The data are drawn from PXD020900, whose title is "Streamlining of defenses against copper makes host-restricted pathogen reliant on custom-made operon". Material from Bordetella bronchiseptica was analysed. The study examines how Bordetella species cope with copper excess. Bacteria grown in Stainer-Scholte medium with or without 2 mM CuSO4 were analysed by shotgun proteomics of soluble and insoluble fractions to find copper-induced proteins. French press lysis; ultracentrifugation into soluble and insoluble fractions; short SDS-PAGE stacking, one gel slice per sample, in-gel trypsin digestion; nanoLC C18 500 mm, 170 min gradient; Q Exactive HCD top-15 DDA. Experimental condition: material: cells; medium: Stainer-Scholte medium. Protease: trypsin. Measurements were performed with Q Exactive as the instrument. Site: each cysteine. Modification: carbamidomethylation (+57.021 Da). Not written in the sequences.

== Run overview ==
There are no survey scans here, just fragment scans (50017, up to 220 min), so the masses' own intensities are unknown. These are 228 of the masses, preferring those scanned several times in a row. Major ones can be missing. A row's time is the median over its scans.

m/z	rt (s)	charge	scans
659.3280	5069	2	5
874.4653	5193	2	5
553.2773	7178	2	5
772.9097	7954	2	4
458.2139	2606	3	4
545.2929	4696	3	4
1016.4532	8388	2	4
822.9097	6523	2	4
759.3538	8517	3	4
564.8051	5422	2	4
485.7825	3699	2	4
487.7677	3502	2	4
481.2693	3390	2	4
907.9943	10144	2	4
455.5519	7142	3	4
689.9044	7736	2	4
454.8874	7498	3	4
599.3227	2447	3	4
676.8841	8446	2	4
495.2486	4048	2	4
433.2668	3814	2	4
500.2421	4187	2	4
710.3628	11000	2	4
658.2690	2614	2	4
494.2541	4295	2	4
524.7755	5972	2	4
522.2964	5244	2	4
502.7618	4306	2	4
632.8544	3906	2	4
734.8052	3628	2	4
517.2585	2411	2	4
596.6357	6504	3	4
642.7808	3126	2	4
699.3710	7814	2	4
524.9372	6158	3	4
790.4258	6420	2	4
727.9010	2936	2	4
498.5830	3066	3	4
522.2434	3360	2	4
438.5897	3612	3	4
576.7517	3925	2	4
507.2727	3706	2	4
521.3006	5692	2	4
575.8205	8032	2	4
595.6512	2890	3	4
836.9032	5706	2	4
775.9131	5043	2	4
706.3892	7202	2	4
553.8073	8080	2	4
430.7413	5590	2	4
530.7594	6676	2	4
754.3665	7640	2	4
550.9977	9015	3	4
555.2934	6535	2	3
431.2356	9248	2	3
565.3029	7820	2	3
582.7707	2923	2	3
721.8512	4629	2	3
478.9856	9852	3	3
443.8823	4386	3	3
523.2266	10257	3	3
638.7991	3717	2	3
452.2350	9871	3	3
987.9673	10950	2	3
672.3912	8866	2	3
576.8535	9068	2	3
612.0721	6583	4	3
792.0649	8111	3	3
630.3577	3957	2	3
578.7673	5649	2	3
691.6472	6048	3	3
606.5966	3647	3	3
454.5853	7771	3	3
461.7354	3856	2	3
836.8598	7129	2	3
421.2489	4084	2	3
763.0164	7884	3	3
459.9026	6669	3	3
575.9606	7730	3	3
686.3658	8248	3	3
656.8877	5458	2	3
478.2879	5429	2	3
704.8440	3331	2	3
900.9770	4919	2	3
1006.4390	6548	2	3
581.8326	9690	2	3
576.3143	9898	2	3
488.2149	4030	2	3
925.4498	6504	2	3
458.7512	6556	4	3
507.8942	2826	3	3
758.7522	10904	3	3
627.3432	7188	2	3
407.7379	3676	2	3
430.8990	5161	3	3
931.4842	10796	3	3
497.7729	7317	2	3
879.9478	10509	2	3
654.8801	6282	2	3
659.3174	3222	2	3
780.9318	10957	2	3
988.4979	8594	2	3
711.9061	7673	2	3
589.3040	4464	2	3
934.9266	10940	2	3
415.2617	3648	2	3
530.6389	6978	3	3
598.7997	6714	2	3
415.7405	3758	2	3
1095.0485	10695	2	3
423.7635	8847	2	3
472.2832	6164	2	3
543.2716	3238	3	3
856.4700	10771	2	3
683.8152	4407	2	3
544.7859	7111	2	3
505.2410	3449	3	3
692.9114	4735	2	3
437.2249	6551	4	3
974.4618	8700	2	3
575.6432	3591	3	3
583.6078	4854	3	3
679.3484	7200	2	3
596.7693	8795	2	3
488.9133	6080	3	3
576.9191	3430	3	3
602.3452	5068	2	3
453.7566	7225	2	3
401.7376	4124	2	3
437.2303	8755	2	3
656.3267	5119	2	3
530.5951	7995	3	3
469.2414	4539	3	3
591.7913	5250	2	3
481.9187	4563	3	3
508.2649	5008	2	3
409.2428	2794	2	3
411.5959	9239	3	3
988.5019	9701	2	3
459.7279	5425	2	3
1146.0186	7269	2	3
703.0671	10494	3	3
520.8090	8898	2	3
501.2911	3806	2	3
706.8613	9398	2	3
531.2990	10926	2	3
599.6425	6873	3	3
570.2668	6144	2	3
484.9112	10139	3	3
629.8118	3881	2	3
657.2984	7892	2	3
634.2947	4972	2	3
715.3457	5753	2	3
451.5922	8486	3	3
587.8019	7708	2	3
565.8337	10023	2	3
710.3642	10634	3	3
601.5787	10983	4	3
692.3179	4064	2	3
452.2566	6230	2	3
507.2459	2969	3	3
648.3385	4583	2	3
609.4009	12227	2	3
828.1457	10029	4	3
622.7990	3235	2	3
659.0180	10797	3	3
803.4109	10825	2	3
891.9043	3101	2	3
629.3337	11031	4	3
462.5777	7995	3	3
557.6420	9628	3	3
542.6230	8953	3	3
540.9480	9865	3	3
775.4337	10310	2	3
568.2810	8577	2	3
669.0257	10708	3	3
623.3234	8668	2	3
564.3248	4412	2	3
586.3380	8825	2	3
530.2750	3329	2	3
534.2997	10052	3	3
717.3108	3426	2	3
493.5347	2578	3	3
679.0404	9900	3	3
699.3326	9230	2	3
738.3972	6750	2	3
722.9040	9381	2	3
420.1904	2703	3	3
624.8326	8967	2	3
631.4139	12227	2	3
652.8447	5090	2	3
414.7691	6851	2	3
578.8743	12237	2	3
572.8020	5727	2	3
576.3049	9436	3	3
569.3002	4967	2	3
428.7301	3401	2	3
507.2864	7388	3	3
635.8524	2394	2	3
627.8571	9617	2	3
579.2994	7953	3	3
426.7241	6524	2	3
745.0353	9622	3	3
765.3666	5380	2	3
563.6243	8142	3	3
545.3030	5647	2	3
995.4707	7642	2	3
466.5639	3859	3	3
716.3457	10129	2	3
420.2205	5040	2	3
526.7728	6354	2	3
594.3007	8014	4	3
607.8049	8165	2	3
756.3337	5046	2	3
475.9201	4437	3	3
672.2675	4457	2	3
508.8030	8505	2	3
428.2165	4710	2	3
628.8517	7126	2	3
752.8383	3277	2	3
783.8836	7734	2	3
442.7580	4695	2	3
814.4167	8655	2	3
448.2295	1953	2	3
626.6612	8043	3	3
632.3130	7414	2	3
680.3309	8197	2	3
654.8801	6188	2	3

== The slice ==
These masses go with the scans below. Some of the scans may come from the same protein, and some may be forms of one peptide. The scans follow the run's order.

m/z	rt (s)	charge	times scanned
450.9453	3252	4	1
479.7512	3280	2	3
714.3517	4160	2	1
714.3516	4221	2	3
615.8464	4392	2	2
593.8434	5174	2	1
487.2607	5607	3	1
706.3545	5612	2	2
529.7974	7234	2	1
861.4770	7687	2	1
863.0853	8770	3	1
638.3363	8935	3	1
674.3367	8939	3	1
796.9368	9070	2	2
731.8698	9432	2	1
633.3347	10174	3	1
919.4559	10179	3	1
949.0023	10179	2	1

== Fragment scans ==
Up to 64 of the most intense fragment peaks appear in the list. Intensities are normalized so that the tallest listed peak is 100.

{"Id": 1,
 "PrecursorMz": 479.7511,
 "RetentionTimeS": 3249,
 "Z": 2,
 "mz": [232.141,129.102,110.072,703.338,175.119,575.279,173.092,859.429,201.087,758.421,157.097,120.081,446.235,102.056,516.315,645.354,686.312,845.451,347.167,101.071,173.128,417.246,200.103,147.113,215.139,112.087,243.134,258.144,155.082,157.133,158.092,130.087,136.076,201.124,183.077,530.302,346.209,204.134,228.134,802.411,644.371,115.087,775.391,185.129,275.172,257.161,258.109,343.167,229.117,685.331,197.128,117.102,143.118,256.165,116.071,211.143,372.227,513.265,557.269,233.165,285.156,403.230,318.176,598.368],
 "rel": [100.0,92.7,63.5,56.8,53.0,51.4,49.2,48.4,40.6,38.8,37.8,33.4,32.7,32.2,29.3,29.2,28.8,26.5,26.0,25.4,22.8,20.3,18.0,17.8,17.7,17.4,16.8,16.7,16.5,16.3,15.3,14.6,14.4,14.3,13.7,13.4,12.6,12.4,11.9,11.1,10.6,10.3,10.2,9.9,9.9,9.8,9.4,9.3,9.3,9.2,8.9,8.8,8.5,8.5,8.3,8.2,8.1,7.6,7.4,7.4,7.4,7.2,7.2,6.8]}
Candidate: VGVQEVDGR
ID confidence: 0.99
Assigned peaks:
y2	232.14
a2	129.10
y6	703.34
y1	175.12
y5	575.28
y8	859.43
b2	157.10
y4	446.24
imm(E)	102.06
y6-NH3	686.31
y3	347.17
imm(Q)	101.07
imm(R-NH3)	112.09
y1-NH3	158.09
internal-EV-CO	201.12
internal-VQ	228.13
y7	802.41
internal-QE	258.11
y6-H2O++	343.17
internal-EV	229.12
y6-H2O	685.33
b3	256.17
b5	513.27
y5-H2O	557.27
internal-GVQ	285.16

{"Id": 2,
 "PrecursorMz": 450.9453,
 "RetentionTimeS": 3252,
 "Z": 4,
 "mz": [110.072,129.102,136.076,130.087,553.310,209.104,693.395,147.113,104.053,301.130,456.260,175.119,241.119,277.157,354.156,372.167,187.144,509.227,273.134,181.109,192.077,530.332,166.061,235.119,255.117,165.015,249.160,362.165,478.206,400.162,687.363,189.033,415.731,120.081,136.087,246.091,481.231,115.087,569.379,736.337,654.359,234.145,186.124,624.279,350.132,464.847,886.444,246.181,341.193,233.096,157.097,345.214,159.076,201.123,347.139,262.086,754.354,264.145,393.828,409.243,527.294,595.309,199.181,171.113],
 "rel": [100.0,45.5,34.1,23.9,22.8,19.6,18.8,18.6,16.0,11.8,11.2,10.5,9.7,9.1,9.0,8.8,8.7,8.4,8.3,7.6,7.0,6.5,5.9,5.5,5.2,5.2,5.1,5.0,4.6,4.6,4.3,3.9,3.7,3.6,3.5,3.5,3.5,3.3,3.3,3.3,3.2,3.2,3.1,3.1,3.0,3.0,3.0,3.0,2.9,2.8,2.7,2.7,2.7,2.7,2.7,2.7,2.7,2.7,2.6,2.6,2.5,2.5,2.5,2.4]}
Candidate: no reliable match

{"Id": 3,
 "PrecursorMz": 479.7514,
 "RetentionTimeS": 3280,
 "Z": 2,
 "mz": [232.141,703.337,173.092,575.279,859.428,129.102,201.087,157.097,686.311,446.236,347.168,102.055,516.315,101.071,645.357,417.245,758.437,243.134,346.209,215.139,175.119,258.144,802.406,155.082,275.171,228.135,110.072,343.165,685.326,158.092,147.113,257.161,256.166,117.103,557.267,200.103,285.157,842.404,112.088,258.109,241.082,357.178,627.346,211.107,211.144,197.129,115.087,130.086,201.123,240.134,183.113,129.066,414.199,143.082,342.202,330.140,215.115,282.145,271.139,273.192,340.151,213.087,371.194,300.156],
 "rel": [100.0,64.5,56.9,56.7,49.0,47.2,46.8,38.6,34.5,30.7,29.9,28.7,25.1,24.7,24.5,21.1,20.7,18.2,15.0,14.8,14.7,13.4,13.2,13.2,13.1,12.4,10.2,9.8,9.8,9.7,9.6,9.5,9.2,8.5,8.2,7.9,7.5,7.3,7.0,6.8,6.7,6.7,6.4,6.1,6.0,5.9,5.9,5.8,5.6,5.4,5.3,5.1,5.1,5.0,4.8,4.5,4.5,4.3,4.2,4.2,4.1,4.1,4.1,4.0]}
The same precursor as scan 1. Shared peaks include that scan's y1, y2, y3, y4, y5, y6, y7 and y8.
Candidate: VGVQEVDGR
ID confidence: 0.99
Assigned peaks:
y2	232.14
y6	703.34
y5	575.28
y8	859.43
a2	129.10
b2	157.10
y6-NH3	686.31
y4	446.24
y3	347.17
imm(E)	102.06
imm(Q)	101.07
y1	175.12
y7	802.41
internal-VQ	228.14
y6-H2O++	343.17
y6-H2O	685.33
y1-NH3	158.09
b3	256.17
y5-H2O	557.27
internal-GVQ	285.16
y8-NH3	842.40
imm(R-NH3)	112.09
internal-QE	258.11
internal-VQE	357.18
internal-GVQE	414.20
y3-NH3	330.14
y2-NH3	215.12

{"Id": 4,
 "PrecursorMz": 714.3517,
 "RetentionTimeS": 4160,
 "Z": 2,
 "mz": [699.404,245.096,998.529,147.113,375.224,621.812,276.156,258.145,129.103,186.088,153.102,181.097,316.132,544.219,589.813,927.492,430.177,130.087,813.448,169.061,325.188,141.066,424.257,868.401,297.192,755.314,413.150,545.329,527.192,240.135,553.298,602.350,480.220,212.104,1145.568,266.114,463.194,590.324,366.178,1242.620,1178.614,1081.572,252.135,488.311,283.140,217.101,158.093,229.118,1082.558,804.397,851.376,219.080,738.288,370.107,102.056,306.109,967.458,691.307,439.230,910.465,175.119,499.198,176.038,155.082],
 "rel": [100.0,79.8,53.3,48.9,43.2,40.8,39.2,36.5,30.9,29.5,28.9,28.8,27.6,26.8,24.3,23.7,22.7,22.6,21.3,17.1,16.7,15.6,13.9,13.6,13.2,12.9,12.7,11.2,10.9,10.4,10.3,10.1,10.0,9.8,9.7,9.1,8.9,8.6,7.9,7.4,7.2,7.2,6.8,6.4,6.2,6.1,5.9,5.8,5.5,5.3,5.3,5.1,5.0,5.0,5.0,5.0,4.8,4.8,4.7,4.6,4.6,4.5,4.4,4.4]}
Candidate: ANPM(+15.99)ANNPGGIVEK
ID confidence: 0.99
Assigned peaks:
y7	699.40
internal-PM(+15.99)	245.10
y10	998.53
y1	147.11
y3	375.22
y12++	621.81
y2	276.16
y2-H2O	258.15
y1-H2O	129.10
b2	186.09
internal-PM(+15.99)A	316.13
internal-PM(+15.99)ANN	544.22
y12-CH4SO++	589.81
y9	927.49
b4	430.18
y1-NH3	130.09
y8	813.45
b2-NH3	169.06
internal-PGGI	325.19
internal-PGGIV	424.26
b4-NH3	413.15
y5	545.33
internal-PGGIVE	553.30
y6	602.35
internal-NP	212.10
y11	1145.57
b3-NH3	266.11
b4-CH4SO	366.18
y12	1242.62
y12-CH4SO	1178.61
y11-CH4SO	1081.57
y4	488.31
b3	283.14
internal-PM(+15.99)-CO	217.10
a2	158.09
internal-VE	229.12
internal-M(+15.99)A	219.08
imm(E)	102.06
y9-NH3	910.47
internal-PG	155.08

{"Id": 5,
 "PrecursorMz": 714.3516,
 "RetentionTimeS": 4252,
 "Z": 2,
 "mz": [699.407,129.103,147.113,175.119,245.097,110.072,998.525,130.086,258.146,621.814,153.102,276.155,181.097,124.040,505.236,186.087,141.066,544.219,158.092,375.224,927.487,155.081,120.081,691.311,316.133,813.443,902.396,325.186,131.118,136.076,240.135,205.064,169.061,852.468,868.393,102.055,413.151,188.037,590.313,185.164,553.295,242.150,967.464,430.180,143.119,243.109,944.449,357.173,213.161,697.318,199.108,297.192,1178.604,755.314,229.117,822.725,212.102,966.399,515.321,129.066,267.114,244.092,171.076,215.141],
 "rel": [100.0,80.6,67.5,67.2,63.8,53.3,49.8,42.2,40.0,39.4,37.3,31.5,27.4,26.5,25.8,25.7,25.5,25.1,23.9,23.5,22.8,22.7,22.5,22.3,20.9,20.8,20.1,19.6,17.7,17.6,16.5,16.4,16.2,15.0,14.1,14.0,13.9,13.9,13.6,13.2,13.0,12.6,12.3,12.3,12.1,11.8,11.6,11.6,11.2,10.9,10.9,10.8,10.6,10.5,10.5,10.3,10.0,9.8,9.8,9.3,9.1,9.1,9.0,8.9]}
Same precursor as scan 4, but 2 min later. Recurring here: that scan's y1, y2, y3, y7, y8, y9, y10 and y12++.
Candidate: ANPM(+15.99)ANNPGGIVEK
ID confidence: 0.99
Assigned peaks:
y7	699.41
y1-H2O	129.10
y1	147.11
y10	998.53
y1-NH3	130.09
y2-H2O	258.15
y12++	621.81
y2	276.16
b2	186.09
internal-PM(+15.99)ANN	544.22
a2	158.09
y3	375.22
y9	927.49
internal-PM(+15.99)A	316.13
y8	813.44
internal-PGGI	325.19
b2-NH3	169.06
imm(E)	102.06
b4-NH3	413.15
internal-PGGIVE	553.30
b4	430.18
internal-PGG	212.10

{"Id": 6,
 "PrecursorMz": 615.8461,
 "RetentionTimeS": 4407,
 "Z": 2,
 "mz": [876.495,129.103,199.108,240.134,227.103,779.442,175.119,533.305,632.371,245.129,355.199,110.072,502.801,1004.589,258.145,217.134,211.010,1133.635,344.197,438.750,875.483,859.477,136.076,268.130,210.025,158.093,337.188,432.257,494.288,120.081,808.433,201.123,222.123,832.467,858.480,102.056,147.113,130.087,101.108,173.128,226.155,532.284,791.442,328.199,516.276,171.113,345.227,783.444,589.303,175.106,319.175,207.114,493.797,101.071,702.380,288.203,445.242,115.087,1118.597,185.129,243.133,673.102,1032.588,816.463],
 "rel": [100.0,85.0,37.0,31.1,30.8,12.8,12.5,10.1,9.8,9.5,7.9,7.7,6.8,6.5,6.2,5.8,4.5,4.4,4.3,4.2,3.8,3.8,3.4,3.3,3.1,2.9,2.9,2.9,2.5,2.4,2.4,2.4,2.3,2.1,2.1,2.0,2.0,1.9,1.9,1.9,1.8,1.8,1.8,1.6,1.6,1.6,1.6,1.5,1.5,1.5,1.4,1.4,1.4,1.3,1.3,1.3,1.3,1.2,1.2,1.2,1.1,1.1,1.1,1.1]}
Candidate: no reliable match

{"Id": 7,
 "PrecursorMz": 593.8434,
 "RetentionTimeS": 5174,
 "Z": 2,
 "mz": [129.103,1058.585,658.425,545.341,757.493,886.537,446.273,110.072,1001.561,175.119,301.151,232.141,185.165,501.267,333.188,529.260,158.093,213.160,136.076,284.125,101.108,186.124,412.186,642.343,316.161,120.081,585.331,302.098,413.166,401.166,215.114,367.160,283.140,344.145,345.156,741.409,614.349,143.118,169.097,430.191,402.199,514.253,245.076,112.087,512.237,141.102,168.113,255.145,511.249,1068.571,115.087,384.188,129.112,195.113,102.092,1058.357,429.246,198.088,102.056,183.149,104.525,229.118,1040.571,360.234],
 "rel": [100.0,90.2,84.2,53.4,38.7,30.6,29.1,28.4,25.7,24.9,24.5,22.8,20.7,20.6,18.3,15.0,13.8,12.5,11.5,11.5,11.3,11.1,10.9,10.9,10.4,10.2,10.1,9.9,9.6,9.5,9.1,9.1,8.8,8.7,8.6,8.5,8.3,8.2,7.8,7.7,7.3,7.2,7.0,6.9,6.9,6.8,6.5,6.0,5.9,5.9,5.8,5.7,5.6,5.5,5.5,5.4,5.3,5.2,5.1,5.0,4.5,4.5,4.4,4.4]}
Candidate: KGDEVIVLTGR
ID confidence: 0.99
Assigned peaks:
y10	1058.59
y6	658.43
y5	545.34
y7	757.49
y8	886.54
y4	446.27
y9	1001.56
y1	175.12
b3	301.15
y2	232.14
internal-VI-CO	185.17
a5	501.27
y3	333.19
b5	529.26
y1-NH3	158.09
internal-VI	213.16
b3-NH3	284.13
a1	101.11
b2	186.12
b4-H2O	412.19
b6	642.34
y3-NH3	316.16
p-NH3++	585.33
internal-GDE	302.10
b4-NH3	413.17
internal-GDEV	401.17
y2-NH3	215.11
b3-H2O	283.14
internal-DEV	344.15
b7	741.41
a6	614.35
b2-NH3	169.10
b4	430.19
a4	402.20
internal-DE	245.08
imm(R-NH3)	112.09
b5-NH3	512.24
b2-H2O	168.11
b5-H2O	511.25
imm(R)	129.11
y4-NH3	429.25
imm(E)	102.06
internal-EV	229.12
y10-H2O	1040.57

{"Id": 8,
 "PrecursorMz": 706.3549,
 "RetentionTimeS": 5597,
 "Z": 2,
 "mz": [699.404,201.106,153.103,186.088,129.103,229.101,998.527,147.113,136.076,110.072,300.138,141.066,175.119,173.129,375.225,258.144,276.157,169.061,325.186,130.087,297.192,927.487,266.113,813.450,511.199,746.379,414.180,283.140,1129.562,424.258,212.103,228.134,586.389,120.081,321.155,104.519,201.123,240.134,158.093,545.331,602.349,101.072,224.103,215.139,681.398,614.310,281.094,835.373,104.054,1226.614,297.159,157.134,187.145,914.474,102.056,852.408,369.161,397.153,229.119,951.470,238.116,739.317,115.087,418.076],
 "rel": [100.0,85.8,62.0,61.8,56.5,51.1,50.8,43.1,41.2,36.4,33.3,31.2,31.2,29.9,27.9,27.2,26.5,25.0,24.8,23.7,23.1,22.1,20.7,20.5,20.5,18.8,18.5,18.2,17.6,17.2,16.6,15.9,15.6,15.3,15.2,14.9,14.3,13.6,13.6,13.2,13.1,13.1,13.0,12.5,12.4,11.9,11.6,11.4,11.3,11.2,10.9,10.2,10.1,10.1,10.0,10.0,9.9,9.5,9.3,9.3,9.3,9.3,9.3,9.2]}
Compared with scan 5, the neutral mass is about 15.99 Da lighter. Recurring here: that scan's b2, y1, y2, y3, y7, y8, y9 and y10. Shifted by that mass: scan 5's b4 to 414.18.
Candidate: ANPMANNPGGIVEK
ID confidence: 0.99
Assigned peaks:
y7	699.40
b2	186.09
y1-H2O	129.10
y10	998.53
y1	147.11
internal-PMA	300.14
y3	375.23
y2-H2O	258.14
y2	276.16
b2-NH3	169.06
internal-PGGI	325.19
y1-NH3	130.09
y9	927.49
b3-NH3	266.11
y8	813.45
b4	414.18
b3	283.14
y11	1129.56
internal-PGGIV	424.26
internal-PGG	212.10
internal-GGI	228.13
a2	158.09
y5	545.33
y6	602.35
y7-H2O	681.40
imm(M)	104.05
y12	1226.61
imm(E)	102.06
b4-NH3	397.15

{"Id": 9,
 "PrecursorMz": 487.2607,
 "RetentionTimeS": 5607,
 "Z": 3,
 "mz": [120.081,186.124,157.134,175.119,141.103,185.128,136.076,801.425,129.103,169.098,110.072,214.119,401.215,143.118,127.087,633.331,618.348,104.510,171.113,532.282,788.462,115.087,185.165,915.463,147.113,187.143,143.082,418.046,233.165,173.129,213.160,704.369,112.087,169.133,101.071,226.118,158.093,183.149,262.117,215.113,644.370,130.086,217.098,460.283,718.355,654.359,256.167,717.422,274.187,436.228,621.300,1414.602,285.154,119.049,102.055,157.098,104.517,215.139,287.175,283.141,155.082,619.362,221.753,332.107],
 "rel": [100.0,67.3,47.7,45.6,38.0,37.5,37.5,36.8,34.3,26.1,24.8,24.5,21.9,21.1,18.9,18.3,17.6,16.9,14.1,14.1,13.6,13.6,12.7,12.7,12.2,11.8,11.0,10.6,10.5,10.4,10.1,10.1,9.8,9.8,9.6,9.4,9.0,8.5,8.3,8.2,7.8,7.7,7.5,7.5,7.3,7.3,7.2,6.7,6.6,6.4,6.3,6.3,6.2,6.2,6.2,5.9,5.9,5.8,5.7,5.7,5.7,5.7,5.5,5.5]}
Candidate: NVALFNPATGKGDR
ID confidence: 0.99
Assigned peaks:
imm(F)	120.08
a2	186.12
y1	175.12
y8	801.43
b2	214.12
y8++	401.22
y6	633.33
y5	532.28
y9	915.46
y7	704.37
imm(R-NH3)	112.09
y1-NH3	158.09
b3	285.15
internal-NPA	283.14

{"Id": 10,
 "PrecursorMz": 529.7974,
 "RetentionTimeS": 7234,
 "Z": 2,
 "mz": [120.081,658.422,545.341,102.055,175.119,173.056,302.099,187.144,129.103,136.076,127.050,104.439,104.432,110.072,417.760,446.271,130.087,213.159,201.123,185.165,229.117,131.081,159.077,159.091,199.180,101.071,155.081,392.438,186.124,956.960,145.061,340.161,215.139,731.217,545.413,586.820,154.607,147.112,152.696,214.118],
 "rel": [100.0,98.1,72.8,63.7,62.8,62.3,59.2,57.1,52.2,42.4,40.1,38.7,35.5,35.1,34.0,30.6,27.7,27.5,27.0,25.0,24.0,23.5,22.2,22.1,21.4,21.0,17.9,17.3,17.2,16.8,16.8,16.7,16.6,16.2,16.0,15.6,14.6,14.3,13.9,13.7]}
Relative to scan 7, the neutral mass is about 128.09 Da lighter. The peaks in common include that scan's y1, y4, y5 and y6. Moved by the same mass: scan 7's b3 to 173.06 (b2 here), b4 to 302.10 (b3 here).
Candidate: GDEVIVLTGR
ID confidence: 0.99
Assigned peaks:
y6	658.42
y5	545.34
imm(E)	102.06
y1	175.12
b2	173.06
b3	302.10
y4	446.27
a2	145.06

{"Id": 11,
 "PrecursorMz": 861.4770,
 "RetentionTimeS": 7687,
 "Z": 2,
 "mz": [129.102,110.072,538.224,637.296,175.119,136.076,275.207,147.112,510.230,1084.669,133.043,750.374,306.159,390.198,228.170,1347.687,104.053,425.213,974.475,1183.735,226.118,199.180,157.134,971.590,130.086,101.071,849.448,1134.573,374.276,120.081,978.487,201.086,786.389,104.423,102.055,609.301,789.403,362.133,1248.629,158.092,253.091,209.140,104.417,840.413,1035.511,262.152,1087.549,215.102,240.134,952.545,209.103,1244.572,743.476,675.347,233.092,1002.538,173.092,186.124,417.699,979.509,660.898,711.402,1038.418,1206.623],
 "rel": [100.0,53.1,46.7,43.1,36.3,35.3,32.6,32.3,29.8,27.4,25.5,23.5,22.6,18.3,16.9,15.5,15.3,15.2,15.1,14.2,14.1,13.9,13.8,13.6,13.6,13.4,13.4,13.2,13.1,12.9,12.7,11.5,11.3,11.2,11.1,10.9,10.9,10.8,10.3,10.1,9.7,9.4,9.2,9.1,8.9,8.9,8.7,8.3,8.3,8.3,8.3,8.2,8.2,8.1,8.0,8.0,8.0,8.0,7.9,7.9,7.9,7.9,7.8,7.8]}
Candidate: VDADHVLVEGVNVVKK isolated at M+1
ID confidence: 0.90
Assigned peaks:
y1-H2O	129.10
imm(H)	110.07
b5	538.22
b6	637.30
y2	275.21
y1	147.11
a5	510.23
y10	1084.67
b7	750.37
b13	1347.69
y11	1183.74
y9	971.59
y1-NH3	130.09
b8	849.45
b11	1134.57
y3	374.28
b9	978.49
imm(E)	102.06
a6	609.30
b12	1248.63
b10	1035.51
b2	215.10
y7	743.48
y12++	660.90

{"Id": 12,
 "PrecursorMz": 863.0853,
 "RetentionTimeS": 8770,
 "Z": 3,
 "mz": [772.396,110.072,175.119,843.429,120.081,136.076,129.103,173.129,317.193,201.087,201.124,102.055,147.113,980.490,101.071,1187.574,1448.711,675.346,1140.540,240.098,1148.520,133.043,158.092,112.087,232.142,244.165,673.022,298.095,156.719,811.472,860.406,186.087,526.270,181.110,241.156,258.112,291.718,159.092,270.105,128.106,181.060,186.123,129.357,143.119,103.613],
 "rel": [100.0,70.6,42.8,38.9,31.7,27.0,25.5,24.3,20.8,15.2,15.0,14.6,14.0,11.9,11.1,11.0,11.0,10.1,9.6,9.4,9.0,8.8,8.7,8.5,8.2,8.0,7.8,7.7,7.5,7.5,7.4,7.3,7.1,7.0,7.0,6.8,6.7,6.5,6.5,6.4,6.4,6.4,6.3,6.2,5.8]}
Candidate: EQTTRPFNVNLFCHAPATADAAR
ID confidence: 0.90
Assigned peaks:
y8	772.40
imm(H)	110.07
y1	175.12
y9	843.43
imm(F)	120.08
y3	317.19
a1	102.06
y10	980.49
imm(Q)	101.07
b10	1187.57
y7	675.35
y11	1140.54
b2-H2O	240.10
imm(C(cam))	133.04
y1-NH3	158.09
imm(R-NH3)	112.09
internal-CH	298.10
b2	258.11
internal-CH-CO	270.11

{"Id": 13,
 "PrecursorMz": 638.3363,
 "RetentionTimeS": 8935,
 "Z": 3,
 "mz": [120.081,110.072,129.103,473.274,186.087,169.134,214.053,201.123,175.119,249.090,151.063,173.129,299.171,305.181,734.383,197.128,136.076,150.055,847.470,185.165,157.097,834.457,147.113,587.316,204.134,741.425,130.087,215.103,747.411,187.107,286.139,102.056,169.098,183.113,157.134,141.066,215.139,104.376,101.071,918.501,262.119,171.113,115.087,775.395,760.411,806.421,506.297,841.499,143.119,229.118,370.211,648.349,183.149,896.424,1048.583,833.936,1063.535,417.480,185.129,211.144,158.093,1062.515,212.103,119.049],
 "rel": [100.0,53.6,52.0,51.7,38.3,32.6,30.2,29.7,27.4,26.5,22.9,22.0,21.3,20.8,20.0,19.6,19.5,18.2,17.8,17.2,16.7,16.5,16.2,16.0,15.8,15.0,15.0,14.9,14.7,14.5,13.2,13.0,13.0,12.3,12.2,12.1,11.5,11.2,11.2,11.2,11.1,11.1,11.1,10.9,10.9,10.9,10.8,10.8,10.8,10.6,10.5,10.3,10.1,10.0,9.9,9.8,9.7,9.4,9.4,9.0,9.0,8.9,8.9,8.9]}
Candidate: TM(+15.99)PIHVSNVALFNPATGK
ID confidence: 0.99
Assigned peaks:
imm(F)	120.08
imm(H)	110.07
y1-H2O	129.10
y5	473.27
b2	249.09
y3	305.18
y7	734.38
y8	847.47
y1	147.11
y6	587.32
y2	204.13
y1-NH3	130.09
y2-NH3	187.11
y9	918.50
internal-PIHVSN	648.35
b8	896.42

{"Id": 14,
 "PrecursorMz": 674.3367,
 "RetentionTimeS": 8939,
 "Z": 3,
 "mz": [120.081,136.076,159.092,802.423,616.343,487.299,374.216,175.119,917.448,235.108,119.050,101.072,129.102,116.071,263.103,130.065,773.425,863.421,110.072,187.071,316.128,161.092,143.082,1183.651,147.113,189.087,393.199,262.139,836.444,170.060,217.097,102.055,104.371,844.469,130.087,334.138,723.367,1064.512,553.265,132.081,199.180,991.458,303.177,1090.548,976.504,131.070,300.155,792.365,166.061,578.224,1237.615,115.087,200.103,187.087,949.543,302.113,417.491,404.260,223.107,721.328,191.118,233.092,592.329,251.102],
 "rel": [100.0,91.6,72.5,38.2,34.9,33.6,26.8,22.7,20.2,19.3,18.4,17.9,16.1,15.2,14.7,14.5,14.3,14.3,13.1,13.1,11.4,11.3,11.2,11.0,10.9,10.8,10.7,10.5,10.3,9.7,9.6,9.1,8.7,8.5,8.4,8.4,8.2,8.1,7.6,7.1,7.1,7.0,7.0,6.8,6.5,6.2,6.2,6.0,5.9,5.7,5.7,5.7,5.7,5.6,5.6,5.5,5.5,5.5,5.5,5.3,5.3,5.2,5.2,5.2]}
Candidate: ARGDASYAAQWAGQAAALSR
ID confidence: 0.85
Assigned peaks:
imm(Y)	136.08
imm(W)	159.09
y1	175.12
imm(Q)	101.07
y8	773.43
y9	844.47
y14-H2O++	723.37
b10	991.46
b8	792.37
b7	721.33
Probable co-eluting peptide: EGLIDEQFNITNEDTRK (3+), giving y1 147.11, b2 187.07, b3 300.16, y3 404.26, y7 863.42, y8 976.50, y9 1090.55, y10 1237.62

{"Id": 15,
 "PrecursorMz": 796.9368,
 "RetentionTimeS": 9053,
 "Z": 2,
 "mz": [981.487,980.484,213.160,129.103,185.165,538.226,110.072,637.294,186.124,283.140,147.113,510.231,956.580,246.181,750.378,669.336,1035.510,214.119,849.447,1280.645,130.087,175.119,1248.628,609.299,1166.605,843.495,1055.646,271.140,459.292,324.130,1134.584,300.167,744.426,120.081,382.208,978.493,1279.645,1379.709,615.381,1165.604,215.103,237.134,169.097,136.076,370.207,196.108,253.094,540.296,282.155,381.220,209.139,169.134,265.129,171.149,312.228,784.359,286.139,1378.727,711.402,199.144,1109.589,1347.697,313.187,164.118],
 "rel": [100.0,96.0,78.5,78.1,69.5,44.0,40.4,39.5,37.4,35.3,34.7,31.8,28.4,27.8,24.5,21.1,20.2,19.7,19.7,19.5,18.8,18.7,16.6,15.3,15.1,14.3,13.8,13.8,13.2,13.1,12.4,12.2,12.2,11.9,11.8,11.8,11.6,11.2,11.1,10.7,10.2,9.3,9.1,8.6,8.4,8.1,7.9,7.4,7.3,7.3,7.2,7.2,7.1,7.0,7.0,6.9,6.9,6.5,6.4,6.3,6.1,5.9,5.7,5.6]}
Candidate: VDADHVLVEGVNVVK
ID confidence: 0.99
Assigned peaks:
y1-H2O	129.10
b5	538.23
imm(H)	110.07
b6	637.29
y1	147.11
a5	510.23
y9	956.58
y2	246.18
b7	750.38
b10	1035.51
b8	849.45
y1-NH3	130.09
b12	1248.63
a6	609.30
y8	843.50
y10	1055.65
internal-GVN	271.14
y4	459.29
internal-ADH	324.13
b11	1134.58
y7	744.43
b9	978.49
y6	615.38
b2	215.10
internal-GVNV	370.21
b3	286.14
b13	1347.70
internal-VNV	313.19
Probable co-eluting peptide: IVVNGKPVDEFFAR (2+), giving y1 175.12, b2 213.16, b3 312.23, y4 540.30, y5 669.34, y6 784.36, y8 980.48, y10 1165.60, y11 1279.65

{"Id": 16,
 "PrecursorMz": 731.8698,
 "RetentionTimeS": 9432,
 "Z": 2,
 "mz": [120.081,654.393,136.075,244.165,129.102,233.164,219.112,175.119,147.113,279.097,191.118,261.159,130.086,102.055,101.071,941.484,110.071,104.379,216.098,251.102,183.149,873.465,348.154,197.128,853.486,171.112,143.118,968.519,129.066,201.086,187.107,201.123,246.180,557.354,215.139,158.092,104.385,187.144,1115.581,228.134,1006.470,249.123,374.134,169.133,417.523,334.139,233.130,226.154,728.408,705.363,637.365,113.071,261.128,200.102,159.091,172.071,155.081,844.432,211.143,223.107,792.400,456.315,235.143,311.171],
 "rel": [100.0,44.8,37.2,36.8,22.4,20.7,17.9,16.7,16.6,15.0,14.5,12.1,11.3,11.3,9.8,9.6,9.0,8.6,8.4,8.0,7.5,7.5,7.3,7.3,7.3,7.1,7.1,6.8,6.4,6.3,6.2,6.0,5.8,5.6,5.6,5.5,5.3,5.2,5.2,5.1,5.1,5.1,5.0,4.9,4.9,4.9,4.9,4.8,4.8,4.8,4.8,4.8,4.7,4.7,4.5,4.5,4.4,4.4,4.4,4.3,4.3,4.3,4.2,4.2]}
Candidate: FAEFDAQPPATLR
ID confidence: 0.99
Assigned peaks:
imm(F)	120.08
y6	654.39
b2	219.11
y1	175.12
a2	191.12
imm(E)	102.06
imm(Q)	101.07
b3	348.15
y8	853.49
y9	968.52
y1-NH3	158.09
y10	1115.58
internal-FDA	334.14
y6-NH3	637.37

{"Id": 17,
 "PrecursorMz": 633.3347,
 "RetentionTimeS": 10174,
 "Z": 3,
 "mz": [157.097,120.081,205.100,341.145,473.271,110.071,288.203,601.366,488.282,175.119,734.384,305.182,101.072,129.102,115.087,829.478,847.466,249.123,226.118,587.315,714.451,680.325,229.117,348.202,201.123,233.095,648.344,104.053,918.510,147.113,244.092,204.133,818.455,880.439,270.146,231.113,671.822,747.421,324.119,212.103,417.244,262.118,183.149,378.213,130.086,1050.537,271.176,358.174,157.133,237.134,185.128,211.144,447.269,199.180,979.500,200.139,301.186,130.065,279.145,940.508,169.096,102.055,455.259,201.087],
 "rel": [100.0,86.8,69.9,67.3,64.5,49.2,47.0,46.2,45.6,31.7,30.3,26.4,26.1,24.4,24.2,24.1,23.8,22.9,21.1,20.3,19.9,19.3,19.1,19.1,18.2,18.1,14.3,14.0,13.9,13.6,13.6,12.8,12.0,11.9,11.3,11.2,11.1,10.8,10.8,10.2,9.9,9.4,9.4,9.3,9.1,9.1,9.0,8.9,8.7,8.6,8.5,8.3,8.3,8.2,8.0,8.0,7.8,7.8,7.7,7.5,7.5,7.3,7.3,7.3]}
Candidate: TMPIHVSNVALFNPATGK isolated at M+1
ID confidence: 0.90
Assigned peaks:
imm(F)	120.08
a2	205.10
y5	473.27
imm(H)	110.07
y7	734.38
y3	305.18
y1-H2O	129.10
y8	847.47
y6	587.32
internal-PIH	348.20
b2	233.10
internal-PIHVSN	648.34
imm(M)	104.05
y9	918.51
y1	147.11
y2	204.13
b8	880.44
internal-PAT	270.15
y1-NH3	130.09
b10	1050.54
internal-PIHV	447.27
b9	979.50
y5-H2O	455.26

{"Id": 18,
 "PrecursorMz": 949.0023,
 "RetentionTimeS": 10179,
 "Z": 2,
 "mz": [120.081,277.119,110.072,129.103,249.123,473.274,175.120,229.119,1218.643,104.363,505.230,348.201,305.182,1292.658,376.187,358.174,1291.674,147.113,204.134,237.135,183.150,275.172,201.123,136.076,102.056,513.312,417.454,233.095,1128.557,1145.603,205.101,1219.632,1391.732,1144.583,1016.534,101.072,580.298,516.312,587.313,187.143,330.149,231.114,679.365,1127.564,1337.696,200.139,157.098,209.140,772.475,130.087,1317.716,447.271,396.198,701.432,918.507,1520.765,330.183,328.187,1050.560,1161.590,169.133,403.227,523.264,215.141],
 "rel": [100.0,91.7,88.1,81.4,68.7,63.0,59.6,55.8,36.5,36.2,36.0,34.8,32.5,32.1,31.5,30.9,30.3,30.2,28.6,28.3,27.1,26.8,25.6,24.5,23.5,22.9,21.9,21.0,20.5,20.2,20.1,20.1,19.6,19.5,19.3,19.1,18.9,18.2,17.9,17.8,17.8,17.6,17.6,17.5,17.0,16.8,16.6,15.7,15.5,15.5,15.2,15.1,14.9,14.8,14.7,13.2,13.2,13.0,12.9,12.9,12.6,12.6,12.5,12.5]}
Compared with scan 13, this peptide measures about 16.00 Da lighter. Recurring here: scan 13's y1, y2, y3, y5, y6 and y9. Shifted by that mass: scan 13's b2 to 233.10.
Candidate: TMPIHVSNVALFNPATGK
ID confidence: 0.99
Assigned peaks:
imm(F)	120.08
imm(H)	110.07
y1-H2O	129.10
y5	473.27
y12	1218.64
internal-PIH	348.20
y3	305.18
y1	147.11
y2	204.13
b2	233.10
b11-H2O	1145.60
a2	205.10
b5	580.30
y6	587.31
b3	330.15
b6	679.37
y1-NH3	130.09
y13	1317.72
internal-PIHV	447.27
y9	918.51
Probable co-eluting peptide: EFVEVFQDEAGKLQGAK (2+), giving y3 275.17, b2 277.12, b3 376.19, b4 505.23, y5 516.31, y7 701.43, y10 1016.53, y12 1291.67

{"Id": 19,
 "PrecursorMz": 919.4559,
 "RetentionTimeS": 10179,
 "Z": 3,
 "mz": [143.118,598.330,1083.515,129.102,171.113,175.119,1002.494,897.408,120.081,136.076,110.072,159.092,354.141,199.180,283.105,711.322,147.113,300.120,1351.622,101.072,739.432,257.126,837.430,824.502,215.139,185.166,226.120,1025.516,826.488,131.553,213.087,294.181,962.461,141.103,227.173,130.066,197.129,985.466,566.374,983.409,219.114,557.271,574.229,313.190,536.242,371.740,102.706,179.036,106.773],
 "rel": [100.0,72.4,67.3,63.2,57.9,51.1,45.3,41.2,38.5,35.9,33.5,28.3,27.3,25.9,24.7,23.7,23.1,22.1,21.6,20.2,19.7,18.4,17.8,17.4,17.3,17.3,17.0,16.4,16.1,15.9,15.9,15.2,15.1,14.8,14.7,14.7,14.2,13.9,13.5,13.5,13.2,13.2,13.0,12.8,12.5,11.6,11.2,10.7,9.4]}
Candidate: no confident match

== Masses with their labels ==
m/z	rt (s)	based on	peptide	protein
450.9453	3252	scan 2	unknown	-
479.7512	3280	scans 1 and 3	VGVQEVDGR	rplX
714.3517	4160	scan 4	ANPM(+15.99)ANNPGGIVEK	rplX
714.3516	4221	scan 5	ANPM(+15.99)ANNPGGIVEK	rplX
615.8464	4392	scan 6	unknown	-
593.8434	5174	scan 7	KGDEVIVLTGR	rplX
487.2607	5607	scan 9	NVALFNPATGKGDR	rplX
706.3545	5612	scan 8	ANPMANNPGGIVEK	rplX
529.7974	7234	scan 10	GDEVIVLTGR	rplX
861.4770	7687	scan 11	VDADHVLVEGVNVVKK isolated at M+1	rplX
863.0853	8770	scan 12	EQTTRPFNVNLFCHAPATADAAR	Propionate 3-nitronate monooxygenase (A0ABR4RBT9)
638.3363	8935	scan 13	TM(+15.99)PIHVSNVALFNPATGK	rplX
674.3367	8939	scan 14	ARGDASYAAQWAGQAAALSR	Propionate 3-nitronate monooxygenase (A0ABR4RBT9)
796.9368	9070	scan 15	VDADHVLVEGVNVVK	rplX
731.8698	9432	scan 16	FAEFDAQPPATLR	Propionate 3-nitronate monooxygenase (A0ABR4RBT9)
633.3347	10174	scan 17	TMPIHVSNVALFNPATGK isolated at M+1	rplX
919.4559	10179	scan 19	unknown	-
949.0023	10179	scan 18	TMPIHVSNVALFNPATGK	rplX

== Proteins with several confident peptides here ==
- Scans 1, 3, 4, 5, 7, 8, 9, 10, 11, 13, 15, 17 and 18: 8 peptides of Large ribosomal subunit protein uL24 (rplX, Q7WRB2). These scans cover residues 6-16, 28-43 and 47-90 of its 106 residues.
- Scans 12, 14 and 16: 3 peptides of Propionate 3-nitronate monooxygenase (L490_1019, A0ABR4RBT9). These scans cover residues 65-87, 99-111 and 320-339 of its 363 residues.